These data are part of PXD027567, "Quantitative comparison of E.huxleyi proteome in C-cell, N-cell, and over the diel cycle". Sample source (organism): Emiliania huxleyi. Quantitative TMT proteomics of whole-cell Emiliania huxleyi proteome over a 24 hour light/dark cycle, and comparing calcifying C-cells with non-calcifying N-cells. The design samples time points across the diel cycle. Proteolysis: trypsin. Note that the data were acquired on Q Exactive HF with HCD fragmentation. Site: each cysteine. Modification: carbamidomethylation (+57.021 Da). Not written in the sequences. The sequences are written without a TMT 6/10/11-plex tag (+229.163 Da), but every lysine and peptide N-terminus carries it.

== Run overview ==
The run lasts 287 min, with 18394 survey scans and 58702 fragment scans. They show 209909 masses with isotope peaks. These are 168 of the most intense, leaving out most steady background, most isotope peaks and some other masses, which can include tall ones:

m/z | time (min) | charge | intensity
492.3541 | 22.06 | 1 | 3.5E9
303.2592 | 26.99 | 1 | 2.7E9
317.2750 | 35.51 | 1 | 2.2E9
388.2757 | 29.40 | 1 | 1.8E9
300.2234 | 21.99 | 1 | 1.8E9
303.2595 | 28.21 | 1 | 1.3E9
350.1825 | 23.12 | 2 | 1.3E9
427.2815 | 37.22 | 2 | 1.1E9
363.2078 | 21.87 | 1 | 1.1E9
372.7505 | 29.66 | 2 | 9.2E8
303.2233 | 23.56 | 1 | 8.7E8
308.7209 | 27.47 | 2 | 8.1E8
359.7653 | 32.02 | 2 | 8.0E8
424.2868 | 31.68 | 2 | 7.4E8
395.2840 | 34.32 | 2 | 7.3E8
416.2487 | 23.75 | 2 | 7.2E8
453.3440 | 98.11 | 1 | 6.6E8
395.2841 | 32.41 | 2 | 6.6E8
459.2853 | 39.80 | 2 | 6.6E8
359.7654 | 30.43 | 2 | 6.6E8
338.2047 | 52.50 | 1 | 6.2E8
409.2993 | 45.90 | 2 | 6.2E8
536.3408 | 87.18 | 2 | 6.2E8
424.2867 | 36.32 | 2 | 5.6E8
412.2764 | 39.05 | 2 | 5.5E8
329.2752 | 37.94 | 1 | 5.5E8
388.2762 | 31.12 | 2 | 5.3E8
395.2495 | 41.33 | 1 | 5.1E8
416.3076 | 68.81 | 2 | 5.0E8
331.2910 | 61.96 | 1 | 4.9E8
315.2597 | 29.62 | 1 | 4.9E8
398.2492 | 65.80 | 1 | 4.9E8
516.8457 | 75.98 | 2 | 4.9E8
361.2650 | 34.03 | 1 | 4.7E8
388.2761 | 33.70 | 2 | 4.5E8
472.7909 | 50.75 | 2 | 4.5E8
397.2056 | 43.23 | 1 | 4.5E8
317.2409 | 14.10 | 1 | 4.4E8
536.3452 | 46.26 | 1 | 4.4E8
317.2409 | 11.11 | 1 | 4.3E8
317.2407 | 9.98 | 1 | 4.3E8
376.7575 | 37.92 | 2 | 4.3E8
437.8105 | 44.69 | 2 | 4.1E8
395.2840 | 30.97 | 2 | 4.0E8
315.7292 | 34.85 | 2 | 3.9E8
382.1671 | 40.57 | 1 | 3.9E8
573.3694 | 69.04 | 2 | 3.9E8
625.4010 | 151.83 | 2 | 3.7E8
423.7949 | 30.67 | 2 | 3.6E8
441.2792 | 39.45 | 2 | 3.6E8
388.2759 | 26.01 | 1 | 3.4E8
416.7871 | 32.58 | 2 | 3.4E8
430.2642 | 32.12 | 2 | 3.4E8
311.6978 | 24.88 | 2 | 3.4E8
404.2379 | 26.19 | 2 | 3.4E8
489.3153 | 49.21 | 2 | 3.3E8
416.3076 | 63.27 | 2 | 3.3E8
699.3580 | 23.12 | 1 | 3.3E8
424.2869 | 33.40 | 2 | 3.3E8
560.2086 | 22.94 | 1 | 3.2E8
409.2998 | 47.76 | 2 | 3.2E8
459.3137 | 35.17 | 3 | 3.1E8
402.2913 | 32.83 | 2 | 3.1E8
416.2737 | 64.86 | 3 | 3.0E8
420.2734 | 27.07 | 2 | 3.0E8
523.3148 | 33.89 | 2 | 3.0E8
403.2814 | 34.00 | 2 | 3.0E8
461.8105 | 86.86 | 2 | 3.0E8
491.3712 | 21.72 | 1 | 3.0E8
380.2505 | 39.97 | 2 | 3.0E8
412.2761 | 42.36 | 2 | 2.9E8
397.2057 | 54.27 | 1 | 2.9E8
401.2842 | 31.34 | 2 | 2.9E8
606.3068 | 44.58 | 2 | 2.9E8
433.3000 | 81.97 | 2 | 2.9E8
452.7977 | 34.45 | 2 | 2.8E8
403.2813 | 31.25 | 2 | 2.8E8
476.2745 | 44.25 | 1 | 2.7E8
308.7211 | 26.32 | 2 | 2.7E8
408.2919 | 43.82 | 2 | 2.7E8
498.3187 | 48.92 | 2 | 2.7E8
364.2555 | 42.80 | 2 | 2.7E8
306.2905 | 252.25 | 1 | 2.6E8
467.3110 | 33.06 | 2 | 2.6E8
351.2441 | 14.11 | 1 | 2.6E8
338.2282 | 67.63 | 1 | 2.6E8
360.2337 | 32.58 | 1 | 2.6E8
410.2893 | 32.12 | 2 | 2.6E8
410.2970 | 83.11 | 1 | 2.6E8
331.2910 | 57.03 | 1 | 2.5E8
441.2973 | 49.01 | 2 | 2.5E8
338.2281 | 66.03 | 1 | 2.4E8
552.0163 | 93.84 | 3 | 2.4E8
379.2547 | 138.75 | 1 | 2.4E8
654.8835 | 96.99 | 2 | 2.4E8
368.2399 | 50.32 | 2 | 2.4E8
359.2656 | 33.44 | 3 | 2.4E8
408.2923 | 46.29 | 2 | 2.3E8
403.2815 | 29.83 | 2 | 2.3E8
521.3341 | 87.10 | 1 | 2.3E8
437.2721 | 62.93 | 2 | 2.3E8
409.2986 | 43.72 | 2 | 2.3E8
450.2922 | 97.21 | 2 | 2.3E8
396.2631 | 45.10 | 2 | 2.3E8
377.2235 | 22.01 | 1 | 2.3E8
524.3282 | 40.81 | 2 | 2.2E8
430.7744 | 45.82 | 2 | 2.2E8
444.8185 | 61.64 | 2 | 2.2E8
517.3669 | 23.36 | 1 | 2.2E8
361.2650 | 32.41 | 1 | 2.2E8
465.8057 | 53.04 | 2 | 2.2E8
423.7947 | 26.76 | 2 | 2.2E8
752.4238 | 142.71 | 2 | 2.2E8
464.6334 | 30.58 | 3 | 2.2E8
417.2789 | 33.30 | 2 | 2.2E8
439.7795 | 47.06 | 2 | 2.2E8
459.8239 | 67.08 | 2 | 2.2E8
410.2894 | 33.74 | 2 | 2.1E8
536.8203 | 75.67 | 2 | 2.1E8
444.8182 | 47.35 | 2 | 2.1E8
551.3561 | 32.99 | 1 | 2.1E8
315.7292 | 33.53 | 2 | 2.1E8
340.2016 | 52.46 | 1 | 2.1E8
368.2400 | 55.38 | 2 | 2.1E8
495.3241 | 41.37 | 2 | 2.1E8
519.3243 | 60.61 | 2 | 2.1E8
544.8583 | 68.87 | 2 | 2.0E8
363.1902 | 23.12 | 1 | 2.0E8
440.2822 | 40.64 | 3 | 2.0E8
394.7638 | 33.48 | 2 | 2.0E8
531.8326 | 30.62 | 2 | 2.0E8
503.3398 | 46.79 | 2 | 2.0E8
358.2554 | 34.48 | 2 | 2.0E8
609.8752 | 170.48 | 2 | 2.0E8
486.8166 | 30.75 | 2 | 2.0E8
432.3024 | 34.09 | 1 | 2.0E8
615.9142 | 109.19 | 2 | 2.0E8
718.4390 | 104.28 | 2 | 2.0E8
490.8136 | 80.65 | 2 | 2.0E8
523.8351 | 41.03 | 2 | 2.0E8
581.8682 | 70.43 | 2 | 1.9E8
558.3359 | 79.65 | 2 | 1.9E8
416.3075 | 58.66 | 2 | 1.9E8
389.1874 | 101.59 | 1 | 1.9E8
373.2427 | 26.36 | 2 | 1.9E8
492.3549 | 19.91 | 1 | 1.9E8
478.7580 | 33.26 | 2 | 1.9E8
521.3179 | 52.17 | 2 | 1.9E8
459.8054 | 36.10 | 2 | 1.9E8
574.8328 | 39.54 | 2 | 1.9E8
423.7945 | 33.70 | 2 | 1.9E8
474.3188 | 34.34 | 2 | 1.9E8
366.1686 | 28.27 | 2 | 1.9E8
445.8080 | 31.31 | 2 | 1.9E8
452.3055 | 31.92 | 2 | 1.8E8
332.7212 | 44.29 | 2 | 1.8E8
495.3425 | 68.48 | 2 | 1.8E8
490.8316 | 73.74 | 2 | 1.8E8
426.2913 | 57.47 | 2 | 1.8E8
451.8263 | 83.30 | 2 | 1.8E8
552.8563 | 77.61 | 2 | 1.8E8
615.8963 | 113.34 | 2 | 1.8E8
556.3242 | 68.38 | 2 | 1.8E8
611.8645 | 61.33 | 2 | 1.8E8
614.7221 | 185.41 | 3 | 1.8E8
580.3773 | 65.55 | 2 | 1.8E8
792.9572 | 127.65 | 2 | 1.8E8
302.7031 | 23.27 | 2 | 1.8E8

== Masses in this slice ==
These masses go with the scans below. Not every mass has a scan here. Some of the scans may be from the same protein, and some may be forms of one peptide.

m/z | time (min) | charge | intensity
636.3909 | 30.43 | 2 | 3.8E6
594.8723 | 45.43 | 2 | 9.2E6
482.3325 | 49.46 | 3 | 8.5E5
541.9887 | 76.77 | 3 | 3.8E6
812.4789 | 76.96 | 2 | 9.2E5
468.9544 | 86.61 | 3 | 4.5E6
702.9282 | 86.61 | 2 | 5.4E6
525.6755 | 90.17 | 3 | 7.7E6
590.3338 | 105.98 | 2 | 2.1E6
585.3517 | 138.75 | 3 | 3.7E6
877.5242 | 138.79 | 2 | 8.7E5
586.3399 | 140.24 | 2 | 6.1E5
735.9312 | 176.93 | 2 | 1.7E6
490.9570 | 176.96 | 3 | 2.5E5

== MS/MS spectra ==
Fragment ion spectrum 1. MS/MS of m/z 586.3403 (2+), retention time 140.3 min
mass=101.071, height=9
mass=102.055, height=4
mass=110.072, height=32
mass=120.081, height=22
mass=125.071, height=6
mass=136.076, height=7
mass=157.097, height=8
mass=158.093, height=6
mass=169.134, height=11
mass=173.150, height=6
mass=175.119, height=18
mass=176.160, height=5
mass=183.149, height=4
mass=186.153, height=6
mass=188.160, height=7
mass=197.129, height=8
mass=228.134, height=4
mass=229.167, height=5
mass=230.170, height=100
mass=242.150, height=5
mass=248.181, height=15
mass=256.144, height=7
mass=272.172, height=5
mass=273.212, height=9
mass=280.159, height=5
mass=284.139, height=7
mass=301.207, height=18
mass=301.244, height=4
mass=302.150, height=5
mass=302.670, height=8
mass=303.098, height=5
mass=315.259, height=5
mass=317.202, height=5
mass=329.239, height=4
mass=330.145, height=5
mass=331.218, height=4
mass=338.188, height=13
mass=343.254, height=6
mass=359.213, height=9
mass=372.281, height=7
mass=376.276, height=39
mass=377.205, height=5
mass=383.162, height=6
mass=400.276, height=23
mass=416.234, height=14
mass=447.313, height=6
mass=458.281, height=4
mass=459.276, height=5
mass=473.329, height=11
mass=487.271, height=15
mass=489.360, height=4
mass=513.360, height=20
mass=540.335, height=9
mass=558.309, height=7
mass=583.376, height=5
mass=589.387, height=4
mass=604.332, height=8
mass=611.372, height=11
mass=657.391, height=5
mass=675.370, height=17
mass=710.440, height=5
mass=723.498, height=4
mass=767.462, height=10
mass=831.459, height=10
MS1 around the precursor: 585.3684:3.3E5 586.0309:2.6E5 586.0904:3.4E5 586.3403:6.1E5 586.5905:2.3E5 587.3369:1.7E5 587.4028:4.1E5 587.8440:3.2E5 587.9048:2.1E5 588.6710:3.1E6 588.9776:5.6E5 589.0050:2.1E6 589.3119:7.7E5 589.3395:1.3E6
Best match: unidentified

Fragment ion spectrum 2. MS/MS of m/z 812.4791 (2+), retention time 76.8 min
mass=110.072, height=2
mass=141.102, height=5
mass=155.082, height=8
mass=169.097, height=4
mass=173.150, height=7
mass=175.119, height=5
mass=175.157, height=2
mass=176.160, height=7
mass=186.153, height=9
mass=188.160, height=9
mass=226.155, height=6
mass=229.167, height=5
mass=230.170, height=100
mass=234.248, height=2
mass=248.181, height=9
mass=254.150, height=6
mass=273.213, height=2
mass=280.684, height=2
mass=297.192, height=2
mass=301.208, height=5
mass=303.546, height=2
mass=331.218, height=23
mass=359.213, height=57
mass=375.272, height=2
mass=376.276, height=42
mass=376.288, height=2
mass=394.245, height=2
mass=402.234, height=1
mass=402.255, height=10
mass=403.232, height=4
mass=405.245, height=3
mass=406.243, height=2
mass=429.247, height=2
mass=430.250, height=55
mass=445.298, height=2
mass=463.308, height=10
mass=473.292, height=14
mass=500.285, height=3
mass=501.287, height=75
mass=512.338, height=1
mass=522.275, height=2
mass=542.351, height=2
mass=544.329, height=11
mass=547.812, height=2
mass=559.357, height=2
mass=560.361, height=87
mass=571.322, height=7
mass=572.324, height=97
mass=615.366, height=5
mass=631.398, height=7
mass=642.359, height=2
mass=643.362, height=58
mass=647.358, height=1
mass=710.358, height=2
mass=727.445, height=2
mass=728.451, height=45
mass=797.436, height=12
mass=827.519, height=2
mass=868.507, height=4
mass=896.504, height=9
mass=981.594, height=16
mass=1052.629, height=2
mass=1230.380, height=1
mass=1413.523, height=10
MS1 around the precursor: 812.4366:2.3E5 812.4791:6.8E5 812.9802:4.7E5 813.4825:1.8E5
Best match: EAAAAPGVPAPSK
Reliability: 99%
Source protein: Uncharacterized protein (EMIHUDRAFT_463569, R1ENX5)
Identified fragments: 230.17 cleaved tag; 572.32 b4; 560.36 y3; 501.29 b3; 643.36 b5; 359.21 b1; 430.25 b2; 728.45 y5; 376.28 y1; 331.22 a1; 981.59 y8; 473.29 a3; 797.44 b7; 544.33 a4; 402.26 a2; 463.31 y2; 896.50 b8; 155.08 int(PG); 631.40 y4; 254.15 int(PGV); 141.10 int(AP-CO); 615.37 a5; 169.10 int(AP); 868.51 a8; 1052.63 y9; 542.35 y3-H2O; 827.52 y6; 445.30 y2-H2O

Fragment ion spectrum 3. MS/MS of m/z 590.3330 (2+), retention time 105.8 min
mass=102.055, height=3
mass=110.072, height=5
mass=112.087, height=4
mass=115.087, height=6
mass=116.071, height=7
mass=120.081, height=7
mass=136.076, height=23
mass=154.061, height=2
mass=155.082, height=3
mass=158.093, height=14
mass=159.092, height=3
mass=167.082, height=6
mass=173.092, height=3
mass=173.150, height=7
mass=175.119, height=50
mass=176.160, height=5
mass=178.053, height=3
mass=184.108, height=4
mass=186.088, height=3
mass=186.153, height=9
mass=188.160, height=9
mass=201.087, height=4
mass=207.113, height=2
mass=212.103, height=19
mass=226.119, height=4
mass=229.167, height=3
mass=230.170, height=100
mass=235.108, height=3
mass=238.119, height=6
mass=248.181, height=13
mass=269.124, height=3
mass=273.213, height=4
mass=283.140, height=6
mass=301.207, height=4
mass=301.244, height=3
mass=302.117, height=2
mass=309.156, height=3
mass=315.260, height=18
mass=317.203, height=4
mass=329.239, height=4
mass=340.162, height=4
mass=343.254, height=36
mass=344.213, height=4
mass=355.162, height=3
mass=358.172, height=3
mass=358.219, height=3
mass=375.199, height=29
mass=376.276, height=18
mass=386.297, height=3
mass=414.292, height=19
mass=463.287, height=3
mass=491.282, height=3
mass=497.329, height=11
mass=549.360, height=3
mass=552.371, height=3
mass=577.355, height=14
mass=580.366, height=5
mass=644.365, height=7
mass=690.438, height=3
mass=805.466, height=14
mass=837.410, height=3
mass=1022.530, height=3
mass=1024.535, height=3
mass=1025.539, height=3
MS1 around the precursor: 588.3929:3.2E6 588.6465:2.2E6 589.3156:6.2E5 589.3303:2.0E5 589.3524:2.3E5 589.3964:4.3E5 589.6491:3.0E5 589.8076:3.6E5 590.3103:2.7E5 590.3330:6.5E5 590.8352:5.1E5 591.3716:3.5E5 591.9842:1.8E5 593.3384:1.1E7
Best match: LFSLDAER
Reliability: 95%
Source protein: F-box domain-containing protein (EMIHUDRAFT_441650, R1DD26)
Identified fragments: 230.17 cleaved tag; 175.12 y1; 343.25 b1; 375.20 y3; 315.26 a1; 158.09 y1-NH3; 805.47 b5; 577.36 b3; 120.08 imm F; 112.09 imm R-NH3; 549.36 a3; 690.44 b4; 837.41 y7; 102.06 imm E; 358.17 y3-NH3

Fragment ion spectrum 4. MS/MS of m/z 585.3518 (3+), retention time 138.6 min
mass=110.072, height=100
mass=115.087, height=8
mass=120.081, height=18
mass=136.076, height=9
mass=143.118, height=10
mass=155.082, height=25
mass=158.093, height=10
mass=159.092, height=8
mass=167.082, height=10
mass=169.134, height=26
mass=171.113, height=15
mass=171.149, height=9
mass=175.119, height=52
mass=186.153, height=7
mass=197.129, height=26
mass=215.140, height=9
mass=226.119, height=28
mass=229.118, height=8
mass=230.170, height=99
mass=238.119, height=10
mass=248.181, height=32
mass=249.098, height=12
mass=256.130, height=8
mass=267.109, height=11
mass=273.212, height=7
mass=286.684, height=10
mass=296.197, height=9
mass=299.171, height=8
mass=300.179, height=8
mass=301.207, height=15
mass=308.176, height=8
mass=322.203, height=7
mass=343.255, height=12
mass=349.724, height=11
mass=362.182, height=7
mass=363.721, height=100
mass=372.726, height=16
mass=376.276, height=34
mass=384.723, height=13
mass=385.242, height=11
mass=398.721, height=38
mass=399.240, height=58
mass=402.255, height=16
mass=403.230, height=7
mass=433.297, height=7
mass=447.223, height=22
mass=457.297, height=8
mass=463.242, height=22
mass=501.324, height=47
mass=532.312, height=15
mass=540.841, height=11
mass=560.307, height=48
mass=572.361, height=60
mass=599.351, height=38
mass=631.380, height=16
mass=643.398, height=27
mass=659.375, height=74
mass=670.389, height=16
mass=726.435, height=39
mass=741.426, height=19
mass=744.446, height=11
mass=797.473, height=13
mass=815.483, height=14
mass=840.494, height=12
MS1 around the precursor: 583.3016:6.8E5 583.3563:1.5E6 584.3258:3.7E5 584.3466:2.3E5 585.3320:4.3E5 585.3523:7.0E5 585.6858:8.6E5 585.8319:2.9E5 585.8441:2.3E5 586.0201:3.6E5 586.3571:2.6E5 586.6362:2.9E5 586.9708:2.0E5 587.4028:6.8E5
Best match: ATVAATAVVAAPVVER
Reliability: 99%
Source protein: Uncharacterized protein (EMIHUDRAFT_463569, R1ENX5)
Identified fragments: 230.17 cleaved tag; 572.36 b4; 175.12 y1; 501.32 b3; 726.44 b6-H2O; 599.35 y5; 643.40 b5; 741.43 y7; 670.39 y6; 402.26 b2; 301.21 b1; 815.48 b7; 797.47 b7-H2O; 840.49 y8; 744.45 b6; 158.09 y1-NH3; 296.20 int(PVV); 300.18 y5²⁺; 403.23 y3; 273.21 a1

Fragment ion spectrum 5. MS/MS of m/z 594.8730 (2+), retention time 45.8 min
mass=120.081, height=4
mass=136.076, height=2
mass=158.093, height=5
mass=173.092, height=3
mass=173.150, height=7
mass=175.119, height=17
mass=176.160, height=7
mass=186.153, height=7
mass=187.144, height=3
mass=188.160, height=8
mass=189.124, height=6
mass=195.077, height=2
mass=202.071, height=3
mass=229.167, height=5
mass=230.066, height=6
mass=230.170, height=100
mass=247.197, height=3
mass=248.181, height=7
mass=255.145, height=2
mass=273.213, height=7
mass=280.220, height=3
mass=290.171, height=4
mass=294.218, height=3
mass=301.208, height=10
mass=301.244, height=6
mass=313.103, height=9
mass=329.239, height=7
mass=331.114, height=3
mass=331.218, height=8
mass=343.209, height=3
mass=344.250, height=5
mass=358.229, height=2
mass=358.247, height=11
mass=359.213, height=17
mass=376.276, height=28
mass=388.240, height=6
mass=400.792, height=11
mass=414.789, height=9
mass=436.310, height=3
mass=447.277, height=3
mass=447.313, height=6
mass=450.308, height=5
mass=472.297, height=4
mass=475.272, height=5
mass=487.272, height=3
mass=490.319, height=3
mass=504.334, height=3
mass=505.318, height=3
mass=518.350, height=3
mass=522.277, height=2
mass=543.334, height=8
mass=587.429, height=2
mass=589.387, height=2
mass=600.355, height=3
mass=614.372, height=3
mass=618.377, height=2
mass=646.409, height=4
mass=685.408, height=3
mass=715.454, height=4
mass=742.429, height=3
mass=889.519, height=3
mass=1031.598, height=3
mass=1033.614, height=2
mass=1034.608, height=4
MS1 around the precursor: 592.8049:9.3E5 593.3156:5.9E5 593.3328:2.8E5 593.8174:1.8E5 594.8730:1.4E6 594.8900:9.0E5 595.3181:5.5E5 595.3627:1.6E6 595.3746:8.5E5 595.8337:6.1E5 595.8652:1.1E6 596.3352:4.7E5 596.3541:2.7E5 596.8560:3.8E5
Best match: EIAAAGAK
Reliability: 99%
Source protein: Uncharacterized protein (EMIHUDRAFT_463569, R1ENX5)
Identified fragments: 230.17 cleaved tag; 376.28 y1; 359.21 b1; 331.22 a1; 543.33 b3; 447.31 y2; 646.41 y5; 472.30 b2; 504.33 y3; 742.43 b6; 614.37 b4; 685.41 b5

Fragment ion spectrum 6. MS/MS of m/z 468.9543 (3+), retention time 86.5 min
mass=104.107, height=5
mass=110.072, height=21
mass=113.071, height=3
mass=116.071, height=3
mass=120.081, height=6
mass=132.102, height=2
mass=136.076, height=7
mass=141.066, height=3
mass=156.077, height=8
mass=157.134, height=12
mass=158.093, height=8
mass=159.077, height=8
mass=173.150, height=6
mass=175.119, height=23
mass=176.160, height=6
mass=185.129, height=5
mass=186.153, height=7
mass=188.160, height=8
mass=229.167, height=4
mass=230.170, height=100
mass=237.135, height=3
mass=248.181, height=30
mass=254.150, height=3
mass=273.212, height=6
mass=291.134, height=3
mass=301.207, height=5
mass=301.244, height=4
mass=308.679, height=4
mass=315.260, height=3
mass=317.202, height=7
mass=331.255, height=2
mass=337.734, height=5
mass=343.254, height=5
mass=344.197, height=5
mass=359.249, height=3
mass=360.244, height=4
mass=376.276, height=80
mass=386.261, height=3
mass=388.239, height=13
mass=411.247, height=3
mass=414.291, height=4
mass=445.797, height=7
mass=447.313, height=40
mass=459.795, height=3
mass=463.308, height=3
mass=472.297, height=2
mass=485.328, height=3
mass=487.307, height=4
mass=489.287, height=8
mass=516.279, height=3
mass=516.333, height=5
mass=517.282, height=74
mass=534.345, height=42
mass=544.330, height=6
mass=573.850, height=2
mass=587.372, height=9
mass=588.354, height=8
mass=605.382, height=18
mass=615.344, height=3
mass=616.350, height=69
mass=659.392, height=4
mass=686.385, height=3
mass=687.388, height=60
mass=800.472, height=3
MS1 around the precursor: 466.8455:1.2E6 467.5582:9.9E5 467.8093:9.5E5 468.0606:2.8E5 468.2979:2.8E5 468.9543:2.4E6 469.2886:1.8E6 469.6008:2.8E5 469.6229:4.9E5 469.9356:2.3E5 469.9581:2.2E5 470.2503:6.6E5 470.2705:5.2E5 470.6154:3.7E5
Best match: SAEVALASAK
Reliability: 99%
Source protein: Uncharacterized protein (EMIHUDRAFT_463569, R1ENX5)
Identified fragments: 230.17 cleaved tag; 376.28 y1; 517.28 b3; 616.35 b4; 687.39 b5; 534.35 y3; 447.31 y2; 605.38 y4; 388.24 b2; 157.13 int(AL-CO); 587.37 y4-H2O; 489.29 a3; 159.08 int(AS); 588.35 y4-NH3; 317.20 b1; 185.13 int(AL); 516.33 y3-H2O; 360.24 a2; 659.39 a5; 800.47 b6; 141.07 int(AS-H2O); 359.25 y1-NH3

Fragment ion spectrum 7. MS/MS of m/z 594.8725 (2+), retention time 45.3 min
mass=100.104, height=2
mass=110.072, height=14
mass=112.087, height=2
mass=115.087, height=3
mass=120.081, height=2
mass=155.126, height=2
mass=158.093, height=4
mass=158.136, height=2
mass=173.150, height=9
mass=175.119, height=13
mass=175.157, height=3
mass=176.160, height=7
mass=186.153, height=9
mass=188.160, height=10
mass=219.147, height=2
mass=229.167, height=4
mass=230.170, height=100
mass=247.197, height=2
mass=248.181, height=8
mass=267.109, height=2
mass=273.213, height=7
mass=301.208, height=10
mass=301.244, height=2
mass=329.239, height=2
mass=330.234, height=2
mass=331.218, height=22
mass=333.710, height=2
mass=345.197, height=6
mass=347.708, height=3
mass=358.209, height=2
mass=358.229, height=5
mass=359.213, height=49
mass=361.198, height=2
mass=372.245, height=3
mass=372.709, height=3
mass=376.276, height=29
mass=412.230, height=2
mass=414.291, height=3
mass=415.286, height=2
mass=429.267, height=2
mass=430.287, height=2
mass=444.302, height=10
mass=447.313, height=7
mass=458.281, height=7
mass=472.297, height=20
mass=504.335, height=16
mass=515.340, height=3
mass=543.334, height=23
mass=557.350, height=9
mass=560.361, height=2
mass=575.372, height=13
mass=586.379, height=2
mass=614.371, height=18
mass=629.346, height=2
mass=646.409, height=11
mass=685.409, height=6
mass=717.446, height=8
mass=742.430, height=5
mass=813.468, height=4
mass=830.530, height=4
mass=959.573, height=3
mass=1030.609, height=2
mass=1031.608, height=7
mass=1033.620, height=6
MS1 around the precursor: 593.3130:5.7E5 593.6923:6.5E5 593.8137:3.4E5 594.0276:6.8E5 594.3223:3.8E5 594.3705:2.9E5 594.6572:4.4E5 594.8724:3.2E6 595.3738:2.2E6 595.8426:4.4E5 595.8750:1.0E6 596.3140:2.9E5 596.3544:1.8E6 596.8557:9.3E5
The same precursor as scan 5. Shared peaks include scan 5's b3, b4, b5, b6, y1, y2, y3 and y5.
Best match: EIAAAGAK
Reliability: 99%
Source protein: Uncharacterized protein (EMIHUDRAFT_463569, R1ENX5)
Identified fragments: 230.17 cleaved tag; 359.21 b1; 376.28 y1; 543.33 b3; 331.22 a1; 472.30 b2; 614.37 b4; 504.34 y3; 575.37 y4; 646.41 y5; 444.30 a2; 717.45 y6; 447.31 y2; 685.41 b5; 742.43 b6; 830.53 y7; 813.47 b7; 515.34 a3; 430.29 y2-NH3; 586.38 a4

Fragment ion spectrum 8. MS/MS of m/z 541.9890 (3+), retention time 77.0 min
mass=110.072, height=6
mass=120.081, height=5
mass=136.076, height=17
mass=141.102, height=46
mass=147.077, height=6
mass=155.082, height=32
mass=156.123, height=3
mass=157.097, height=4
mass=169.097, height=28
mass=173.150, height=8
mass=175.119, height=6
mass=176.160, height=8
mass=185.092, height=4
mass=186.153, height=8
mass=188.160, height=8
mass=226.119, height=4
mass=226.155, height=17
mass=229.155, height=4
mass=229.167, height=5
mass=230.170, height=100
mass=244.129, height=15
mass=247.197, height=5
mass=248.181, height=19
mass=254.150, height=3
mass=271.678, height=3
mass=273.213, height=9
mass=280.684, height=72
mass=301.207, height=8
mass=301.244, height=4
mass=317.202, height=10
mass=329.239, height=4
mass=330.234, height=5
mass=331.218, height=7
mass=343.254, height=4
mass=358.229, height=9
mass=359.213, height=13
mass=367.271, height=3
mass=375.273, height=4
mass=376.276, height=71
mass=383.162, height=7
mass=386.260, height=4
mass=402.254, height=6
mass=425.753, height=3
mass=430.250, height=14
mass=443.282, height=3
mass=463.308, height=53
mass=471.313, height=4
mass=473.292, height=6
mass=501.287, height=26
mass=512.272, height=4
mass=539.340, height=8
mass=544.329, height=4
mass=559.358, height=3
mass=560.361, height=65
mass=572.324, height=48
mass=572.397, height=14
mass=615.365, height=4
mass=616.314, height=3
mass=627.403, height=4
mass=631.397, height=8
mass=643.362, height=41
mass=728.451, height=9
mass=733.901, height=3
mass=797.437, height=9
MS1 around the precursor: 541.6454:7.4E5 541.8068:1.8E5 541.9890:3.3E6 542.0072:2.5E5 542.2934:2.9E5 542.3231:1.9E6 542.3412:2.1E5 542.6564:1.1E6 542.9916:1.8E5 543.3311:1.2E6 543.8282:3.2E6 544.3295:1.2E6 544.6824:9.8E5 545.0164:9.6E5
Same neutral mass as scan 2, in a different charge state and at about the same time. Shared peaks include scan 2's b4, b5, b7, y1, y2, y3, y4 and y5.
Best match: EAAAAPGVPAPSK
Reliability: 99%
Source protein: Uncharacterized protein (EMIHUDRAFT_463569, R1ENX5)
Identified fragments: 230.17 cleaved tag; 280.68 y3²⁺; 376.28 y1; 560.36 y3; 463.31 y2; 572.32 b4; 141.10 int(AP-CO); 643.36 b5; 155.08 int(PG); 169.10 int(AP); 501.29 b3; 430.25 b2; 359.21 b1; 728.45 y5; 797.44 b7; 631.40 y4; 331.22 a1; 473.29 a3; 402.25 a2; 544.33 a4; 157.10 int(GV); 185.09 int(PS); 615.37 a5; 226.12 int(APG); 271.68 y3-H2O²⁺; 254.15 int(PGV)

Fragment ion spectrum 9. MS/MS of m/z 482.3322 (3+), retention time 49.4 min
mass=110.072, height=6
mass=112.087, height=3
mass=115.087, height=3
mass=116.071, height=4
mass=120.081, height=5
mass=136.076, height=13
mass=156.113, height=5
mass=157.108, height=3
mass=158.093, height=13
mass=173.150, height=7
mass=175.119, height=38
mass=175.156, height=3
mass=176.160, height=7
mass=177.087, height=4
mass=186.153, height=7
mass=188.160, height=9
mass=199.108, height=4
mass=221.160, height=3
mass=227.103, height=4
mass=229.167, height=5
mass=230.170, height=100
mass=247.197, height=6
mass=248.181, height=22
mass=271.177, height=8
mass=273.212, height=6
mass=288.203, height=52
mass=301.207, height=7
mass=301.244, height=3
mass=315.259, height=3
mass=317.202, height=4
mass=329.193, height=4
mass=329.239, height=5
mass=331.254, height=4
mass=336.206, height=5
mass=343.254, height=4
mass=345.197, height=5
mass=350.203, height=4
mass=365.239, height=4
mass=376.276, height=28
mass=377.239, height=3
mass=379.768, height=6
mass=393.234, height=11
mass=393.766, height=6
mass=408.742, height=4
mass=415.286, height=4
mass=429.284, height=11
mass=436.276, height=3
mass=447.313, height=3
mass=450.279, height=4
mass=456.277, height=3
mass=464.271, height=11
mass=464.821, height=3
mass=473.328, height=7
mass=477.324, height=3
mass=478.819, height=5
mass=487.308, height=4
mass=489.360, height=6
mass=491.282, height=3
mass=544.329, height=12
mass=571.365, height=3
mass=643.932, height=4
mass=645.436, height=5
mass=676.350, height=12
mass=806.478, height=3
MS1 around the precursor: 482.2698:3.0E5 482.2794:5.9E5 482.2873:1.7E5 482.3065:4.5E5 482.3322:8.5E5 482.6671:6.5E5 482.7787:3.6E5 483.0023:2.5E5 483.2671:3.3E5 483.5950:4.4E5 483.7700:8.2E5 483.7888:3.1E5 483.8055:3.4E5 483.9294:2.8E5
Best match: AKGAAVIK
Reliability: 90%
Source protein: Uncharacterized protein (EMIHUDRAFT_463569, R1ENX5)
Identified fragments: 230.17 cleaved tag; 376.28 y1; 429.28 b5²⁺; 301.21 b1; 393.77 b4²⁺; 489.36 y2; 273.21 a1; 478.82 b6²⁺

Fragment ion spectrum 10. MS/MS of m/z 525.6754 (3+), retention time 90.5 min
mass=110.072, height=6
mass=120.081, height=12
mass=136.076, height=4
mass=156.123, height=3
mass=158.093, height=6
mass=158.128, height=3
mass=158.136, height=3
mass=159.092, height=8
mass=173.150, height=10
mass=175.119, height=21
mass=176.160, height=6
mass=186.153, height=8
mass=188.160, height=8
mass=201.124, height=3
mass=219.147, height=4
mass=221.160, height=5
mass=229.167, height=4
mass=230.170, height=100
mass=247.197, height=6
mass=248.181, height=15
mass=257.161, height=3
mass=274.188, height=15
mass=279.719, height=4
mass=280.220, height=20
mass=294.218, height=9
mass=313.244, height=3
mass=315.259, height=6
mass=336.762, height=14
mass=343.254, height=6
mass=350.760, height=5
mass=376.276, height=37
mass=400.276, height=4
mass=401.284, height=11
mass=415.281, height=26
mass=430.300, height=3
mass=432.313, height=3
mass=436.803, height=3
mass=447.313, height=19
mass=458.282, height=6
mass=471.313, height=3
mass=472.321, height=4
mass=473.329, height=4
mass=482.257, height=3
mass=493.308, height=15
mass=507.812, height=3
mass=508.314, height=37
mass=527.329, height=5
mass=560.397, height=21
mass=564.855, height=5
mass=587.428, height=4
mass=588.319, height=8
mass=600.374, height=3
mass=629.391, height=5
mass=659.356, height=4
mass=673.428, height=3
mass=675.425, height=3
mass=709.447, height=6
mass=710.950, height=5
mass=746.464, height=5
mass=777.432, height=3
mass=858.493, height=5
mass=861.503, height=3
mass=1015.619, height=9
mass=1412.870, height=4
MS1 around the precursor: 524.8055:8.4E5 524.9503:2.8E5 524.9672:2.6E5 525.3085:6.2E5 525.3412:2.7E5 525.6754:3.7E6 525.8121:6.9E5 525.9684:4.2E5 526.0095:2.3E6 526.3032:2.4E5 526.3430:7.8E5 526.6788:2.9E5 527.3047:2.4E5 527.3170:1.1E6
Best match: KLEADLAK
Reliability: 99%
Source protein: Uncharacterized protein (EMIHUDRAFT_463569, R1ENX5)
Identified fragments: 230.17 cleaved tag; 508.31 b5²⁺; 376.28 y1; 415.28 b3²⁺; 560.40 y3; 447.31 y2; 294.22 b1²⁺; 1015.62 b5; 350.76 b2²⁺; 746.46 y5; 564.86 b6²⁺; 587.43 b1; 600.37 b7²⁺; 675.43 y4

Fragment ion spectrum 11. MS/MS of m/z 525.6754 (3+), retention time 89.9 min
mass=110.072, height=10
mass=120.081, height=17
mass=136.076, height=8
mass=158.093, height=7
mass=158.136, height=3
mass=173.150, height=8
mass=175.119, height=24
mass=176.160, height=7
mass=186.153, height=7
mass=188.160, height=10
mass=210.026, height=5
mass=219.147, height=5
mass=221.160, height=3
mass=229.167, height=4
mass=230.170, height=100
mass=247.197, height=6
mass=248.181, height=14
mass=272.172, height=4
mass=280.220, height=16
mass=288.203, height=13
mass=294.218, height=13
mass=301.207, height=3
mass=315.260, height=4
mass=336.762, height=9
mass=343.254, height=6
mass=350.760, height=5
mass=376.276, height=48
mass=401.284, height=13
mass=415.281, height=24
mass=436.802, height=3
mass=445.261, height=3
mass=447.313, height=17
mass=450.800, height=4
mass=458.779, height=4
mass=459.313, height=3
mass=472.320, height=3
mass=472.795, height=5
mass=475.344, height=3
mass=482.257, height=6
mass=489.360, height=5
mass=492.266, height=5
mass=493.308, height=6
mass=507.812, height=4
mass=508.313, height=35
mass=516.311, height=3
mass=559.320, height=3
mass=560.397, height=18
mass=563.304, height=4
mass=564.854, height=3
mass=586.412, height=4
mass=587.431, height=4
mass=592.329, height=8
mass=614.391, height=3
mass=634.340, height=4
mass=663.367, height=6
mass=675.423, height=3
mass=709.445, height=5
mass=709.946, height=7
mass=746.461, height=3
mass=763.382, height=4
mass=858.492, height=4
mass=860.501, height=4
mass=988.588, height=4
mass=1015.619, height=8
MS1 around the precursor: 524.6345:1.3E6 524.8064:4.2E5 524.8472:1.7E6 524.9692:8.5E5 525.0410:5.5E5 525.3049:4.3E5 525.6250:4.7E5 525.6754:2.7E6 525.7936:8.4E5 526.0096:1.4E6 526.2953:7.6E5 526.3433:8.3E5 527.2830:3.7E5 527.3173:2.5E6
Same precursor as scan 10. Recurring here: that scan's b5, b5²⁺, b6²⁺, y1, y2, y3, y4 and y5.
Best match: KLEADLAK
Reliability: 99%
Source protein: Uncharacterized protein (EMIHUDRAFT_463569, R1ENX5)
Identified fragments: 230.17 cleaved tag; 376.28 y1; 508.31 b5²⁺; 415.28 b3²⁺; 560.40 y3; 447.31 y2; 294.22 b1²⁺; 1015.62 b5; 350.76 b2²⁺; 587.43 b1; 450.80 b4²⁺; 988.59 y7; 564.85 b6²⁺; 675.42 y4; 746.46 y5

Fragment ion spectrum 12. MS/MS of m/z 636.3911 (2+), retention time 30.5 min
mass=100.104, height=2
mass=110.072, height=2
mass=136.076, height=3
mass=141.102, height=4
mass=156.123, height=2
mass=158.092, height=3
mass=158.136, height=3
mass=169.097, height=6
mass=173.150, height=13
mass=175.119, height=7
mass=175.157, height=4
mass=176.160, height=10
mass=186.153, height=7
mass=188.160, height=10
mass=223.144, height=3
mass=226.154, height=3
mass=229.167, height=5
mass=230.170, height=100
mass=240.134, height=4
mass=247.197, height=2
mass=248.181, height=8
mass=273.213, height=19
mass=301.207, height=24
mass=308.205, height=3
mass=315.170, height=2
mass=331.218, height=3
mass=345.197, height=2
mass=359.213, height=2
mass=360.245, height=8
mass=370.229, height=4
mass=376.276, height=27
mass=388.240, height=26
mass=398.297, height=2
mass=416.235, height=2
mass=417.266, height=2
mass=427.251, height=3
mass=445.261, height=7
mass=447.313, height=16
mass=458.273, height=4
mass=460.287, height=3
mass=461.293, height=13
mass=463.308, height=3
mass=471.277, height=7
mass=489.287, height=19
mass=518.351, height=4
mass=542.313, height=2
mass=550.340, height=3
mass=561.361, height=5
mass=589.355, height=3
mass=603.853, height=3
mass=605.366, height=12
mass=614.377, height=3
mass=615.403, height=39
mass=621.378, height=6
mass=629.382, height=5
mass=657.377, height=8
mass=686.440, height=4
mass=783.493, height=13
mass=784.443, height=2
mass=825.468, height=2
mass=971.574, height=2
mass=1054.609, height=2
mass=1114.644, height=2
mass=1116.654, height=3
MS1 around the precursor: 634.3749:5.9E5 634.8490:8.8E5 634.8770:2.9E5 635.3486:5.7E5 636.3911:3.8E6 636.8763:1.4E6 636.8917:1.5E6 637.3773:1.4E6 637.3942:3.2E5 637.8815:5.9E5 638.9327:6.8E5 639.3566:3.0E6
Best match: ASTPAPAAK
Reliability: 99%
Source protein: Uncharacterized protein (EMIHUDRAFT_463569, R1ENX5)
Identified fragments: 230.17 cleaved tag; 615.40 y4; 376.28 y1; 388.24 b2; 301.21 b1; 489.29 b3; 273.21 a1; 447.31 y2; 783.49 y6; 461.29 a3; 360.25 a2; 657.38 b5; 471.28 b3-H2O; 169.10 int(PA); 629.38 a5; 518.35 y3; 686.44 y5; 141.10 int(PA-CO); 240.13 int(APA); 370.23 b2-H2O; 308.21 y4²⁺; 971.57 y8; 825.47 b7

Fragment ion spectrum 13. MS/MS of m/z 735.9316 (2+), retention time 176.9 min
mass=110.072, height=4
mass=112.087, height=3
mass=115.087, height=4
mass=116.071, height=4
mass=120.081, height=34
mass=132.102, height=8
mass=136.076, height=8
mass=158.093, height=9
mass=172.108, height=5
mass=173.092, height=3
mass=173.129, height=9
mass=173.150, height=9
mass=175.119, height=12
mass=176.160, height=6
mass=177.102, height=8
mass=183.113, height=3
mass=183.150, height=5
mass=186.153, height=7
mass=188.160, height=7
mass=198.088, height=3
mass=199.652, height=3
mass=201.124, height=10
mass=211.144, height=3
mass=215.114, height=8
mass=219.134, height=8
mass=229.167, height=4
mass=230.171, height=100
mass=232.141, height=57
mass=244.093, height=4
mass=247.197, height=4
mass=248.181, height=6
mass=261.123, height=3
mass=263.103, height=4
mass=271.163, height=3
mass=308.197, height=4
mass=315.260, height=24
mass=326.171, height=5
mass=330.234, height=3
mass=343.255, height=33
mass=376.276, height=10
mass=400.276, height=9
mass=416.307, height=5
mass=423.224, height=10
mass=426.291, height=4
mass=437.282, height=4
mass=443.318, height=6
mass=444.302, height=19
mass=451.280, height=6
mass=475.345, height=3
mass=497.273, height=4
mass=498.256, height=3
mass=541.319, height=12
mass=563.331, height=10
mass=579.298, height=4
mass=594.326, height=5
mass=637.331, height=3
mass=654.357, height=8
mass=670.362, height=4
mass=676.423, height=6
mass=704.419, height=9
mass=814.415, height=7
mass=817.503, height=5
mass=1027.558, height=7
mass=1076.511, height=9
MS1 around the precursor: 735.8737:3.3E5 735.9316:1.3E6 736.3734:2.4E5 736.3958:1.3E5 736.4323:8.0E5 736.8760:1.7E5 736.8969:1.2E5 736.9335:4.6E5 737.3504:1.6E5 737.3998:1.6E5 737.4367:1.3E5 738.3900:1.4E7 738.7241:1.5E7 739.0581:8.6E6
Best match: LTPYLPPLDGR
Reliability: 90%
Source protein: histidinol-phosphate transaminase (EMIHUDRAFT_426690, R1FCR9)
Identified fragments: 230.17 cleaved tag; 232.14 y2; 343.26 b1; 315.26 a1; 444.30 b2; 175.12 y1; 423.22 int(PPLD); 704.42 b4; 158.09 y1-NH3; 215.11 y2-NH3; 136.08 imm Y; 654.36 y6; 1027.56 y9; 676.42 a4; 416.31 a2; 817.50 b5; 326.17 int(PLD); 426.29 b2-H2O; 308.20 int(LPP); 112.09 imm R-NH3; 637.33 y6-NH3

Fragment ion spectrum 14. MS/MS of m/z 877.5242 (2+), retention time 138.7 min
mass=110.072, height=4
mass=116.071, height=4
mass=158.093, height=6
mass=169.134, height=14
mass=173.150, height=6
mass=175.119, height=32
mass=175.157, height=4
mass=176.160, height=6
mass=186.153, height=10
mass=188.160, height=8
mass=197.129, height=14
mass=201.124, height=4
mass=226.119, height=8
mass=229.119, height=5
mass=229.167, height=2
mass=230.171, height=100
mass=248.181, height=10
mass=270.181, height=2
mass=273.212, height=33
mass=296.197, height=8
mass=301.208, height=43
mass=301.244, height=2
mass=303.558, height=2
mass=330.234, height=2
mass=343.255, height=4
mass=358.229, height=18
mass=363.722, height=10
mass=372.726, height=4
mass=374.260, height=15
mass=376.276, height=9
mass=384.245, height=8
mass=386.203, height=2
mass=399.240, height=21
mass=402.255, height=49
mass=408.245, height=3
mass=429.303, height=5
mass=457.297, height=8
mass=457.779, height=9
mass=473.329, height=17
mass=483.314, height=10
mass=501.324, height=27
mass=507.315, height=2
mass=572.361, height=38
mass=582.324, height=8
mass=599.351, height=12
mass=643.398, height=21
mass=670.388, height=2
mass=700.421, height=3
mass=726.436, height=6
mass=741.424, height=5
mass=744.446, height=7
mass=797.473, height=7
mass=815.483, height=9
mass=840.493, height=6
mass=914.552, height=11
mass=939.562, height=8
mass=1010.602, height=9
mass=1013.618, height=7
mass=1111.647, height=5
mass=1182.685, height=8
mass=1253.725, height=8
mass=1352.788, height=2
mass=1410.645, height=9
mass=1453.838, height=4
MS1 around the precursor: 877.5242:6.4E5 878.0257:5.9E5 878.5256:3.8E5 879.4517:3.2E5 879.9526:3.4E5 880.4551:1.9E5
The same neutral mass as scan 4, in a different charge state and at about the same time. The peaks in common include that scan's b5, b6, b7, y1, y5, y6, y7 and y8.
Best match: ATVAATAVVAAPVVER
Reliability: 99%
Source protein: Uncharacterized protein (EMIHUDRAFT_463569, R1ENX5)
Identified fragments: 230.17 cleaved tag; 402.26 b2; 301.21 b1; 572.36 b4; 273.21 a1; 175.12 y1; 501.32 b3; 643.40 b5; 473.33 a3; 374.26 a2; 169.13 int(PV-CO); 197.13 int(PV); 599.35 y5; 914.55 b8; 483.31 b3-H2O; 1010.60 y10; 815.48 b7; 582.32 y5-NH3; 296.20 int(PVV); 1253.73 y13; 1182.69 y12; 939.56 y9; 384.25 b2-H2O; 797.47 b7-H2O; 744.45 b6; 1013.62 b9; 726.44 b6-H2O; 840.49 y8; 158.09 y1-NH3; 229.12 int(VE); 741.42 y7; 1111.65 y11; 201.12 int(TV); 1453.84 y15; 670.39 y6; 270.18 int(AVV); 386.20 y3-NH3; 1352.79 y14

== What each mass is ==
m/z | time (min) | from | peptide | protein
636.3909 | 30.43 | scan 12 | ASTPAPAAK | Uncharacterized protein (R1ENX5)
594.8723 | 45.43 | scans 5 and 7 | EIAAAGAK | Uncharacterized protein (R1ENX5)
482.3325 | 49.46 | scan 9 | AKGAAVIK | Uncharacterized protein (R1ENX5)
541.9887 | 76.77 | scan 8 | EAAAAPGVPAPSK | Uncharacterized protein (R1ENX5)
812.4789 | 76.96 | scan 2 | EAAAAPGVPAPSK | Uncharacterized protein (R1ENX5)
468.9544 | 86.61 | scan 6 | SAEVALASAK | Uncharacterized protein (R1ENX5)
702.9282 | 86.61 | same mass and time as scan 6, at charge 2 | SAEVALASAK | Uncharacterized protein (R1ENX5)
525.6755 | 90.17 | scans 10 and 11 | KLEADLAK | Uncharacterized protein (R1ENX5)
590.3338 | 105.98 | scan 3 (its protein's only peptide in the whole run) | LFSLDAER | F-box domain-containing protein (R1DD26) (rests on one peptide)
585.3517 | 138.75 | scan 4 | ATVAATAVVAAPVVER | Uncharacterized protein (R1ENX5)
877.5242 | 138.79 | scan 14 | ATVAATAVVAAPVVER | Uncharacterized protein (R1ENX5)
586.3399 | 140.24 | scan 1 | unknown | -
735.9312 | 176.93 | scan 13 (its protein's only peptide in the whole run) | LTPYLPPLDGR | histidinol-phosphate transaminase (R1FCR9) (rests on one peptide)
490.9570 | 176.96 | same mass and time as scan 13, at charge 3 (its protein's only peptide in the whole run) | LTPYLPPLDGR | histidinol-phosphate transaminase (R1FCR9) (rests on one peptide)

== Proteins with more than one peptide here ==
- Scans 2, 4, 5, 6, 7, 8, 9, 10, 11, 12 and 14: 7 peptides of Uncharacterized protein (EMIHUDRAFT_463569, R1ENX5). These scans cover residues 102-117, 202-214, 256-264, 275-284, 325-332, 356-363 and 415-422 of its 467 residues.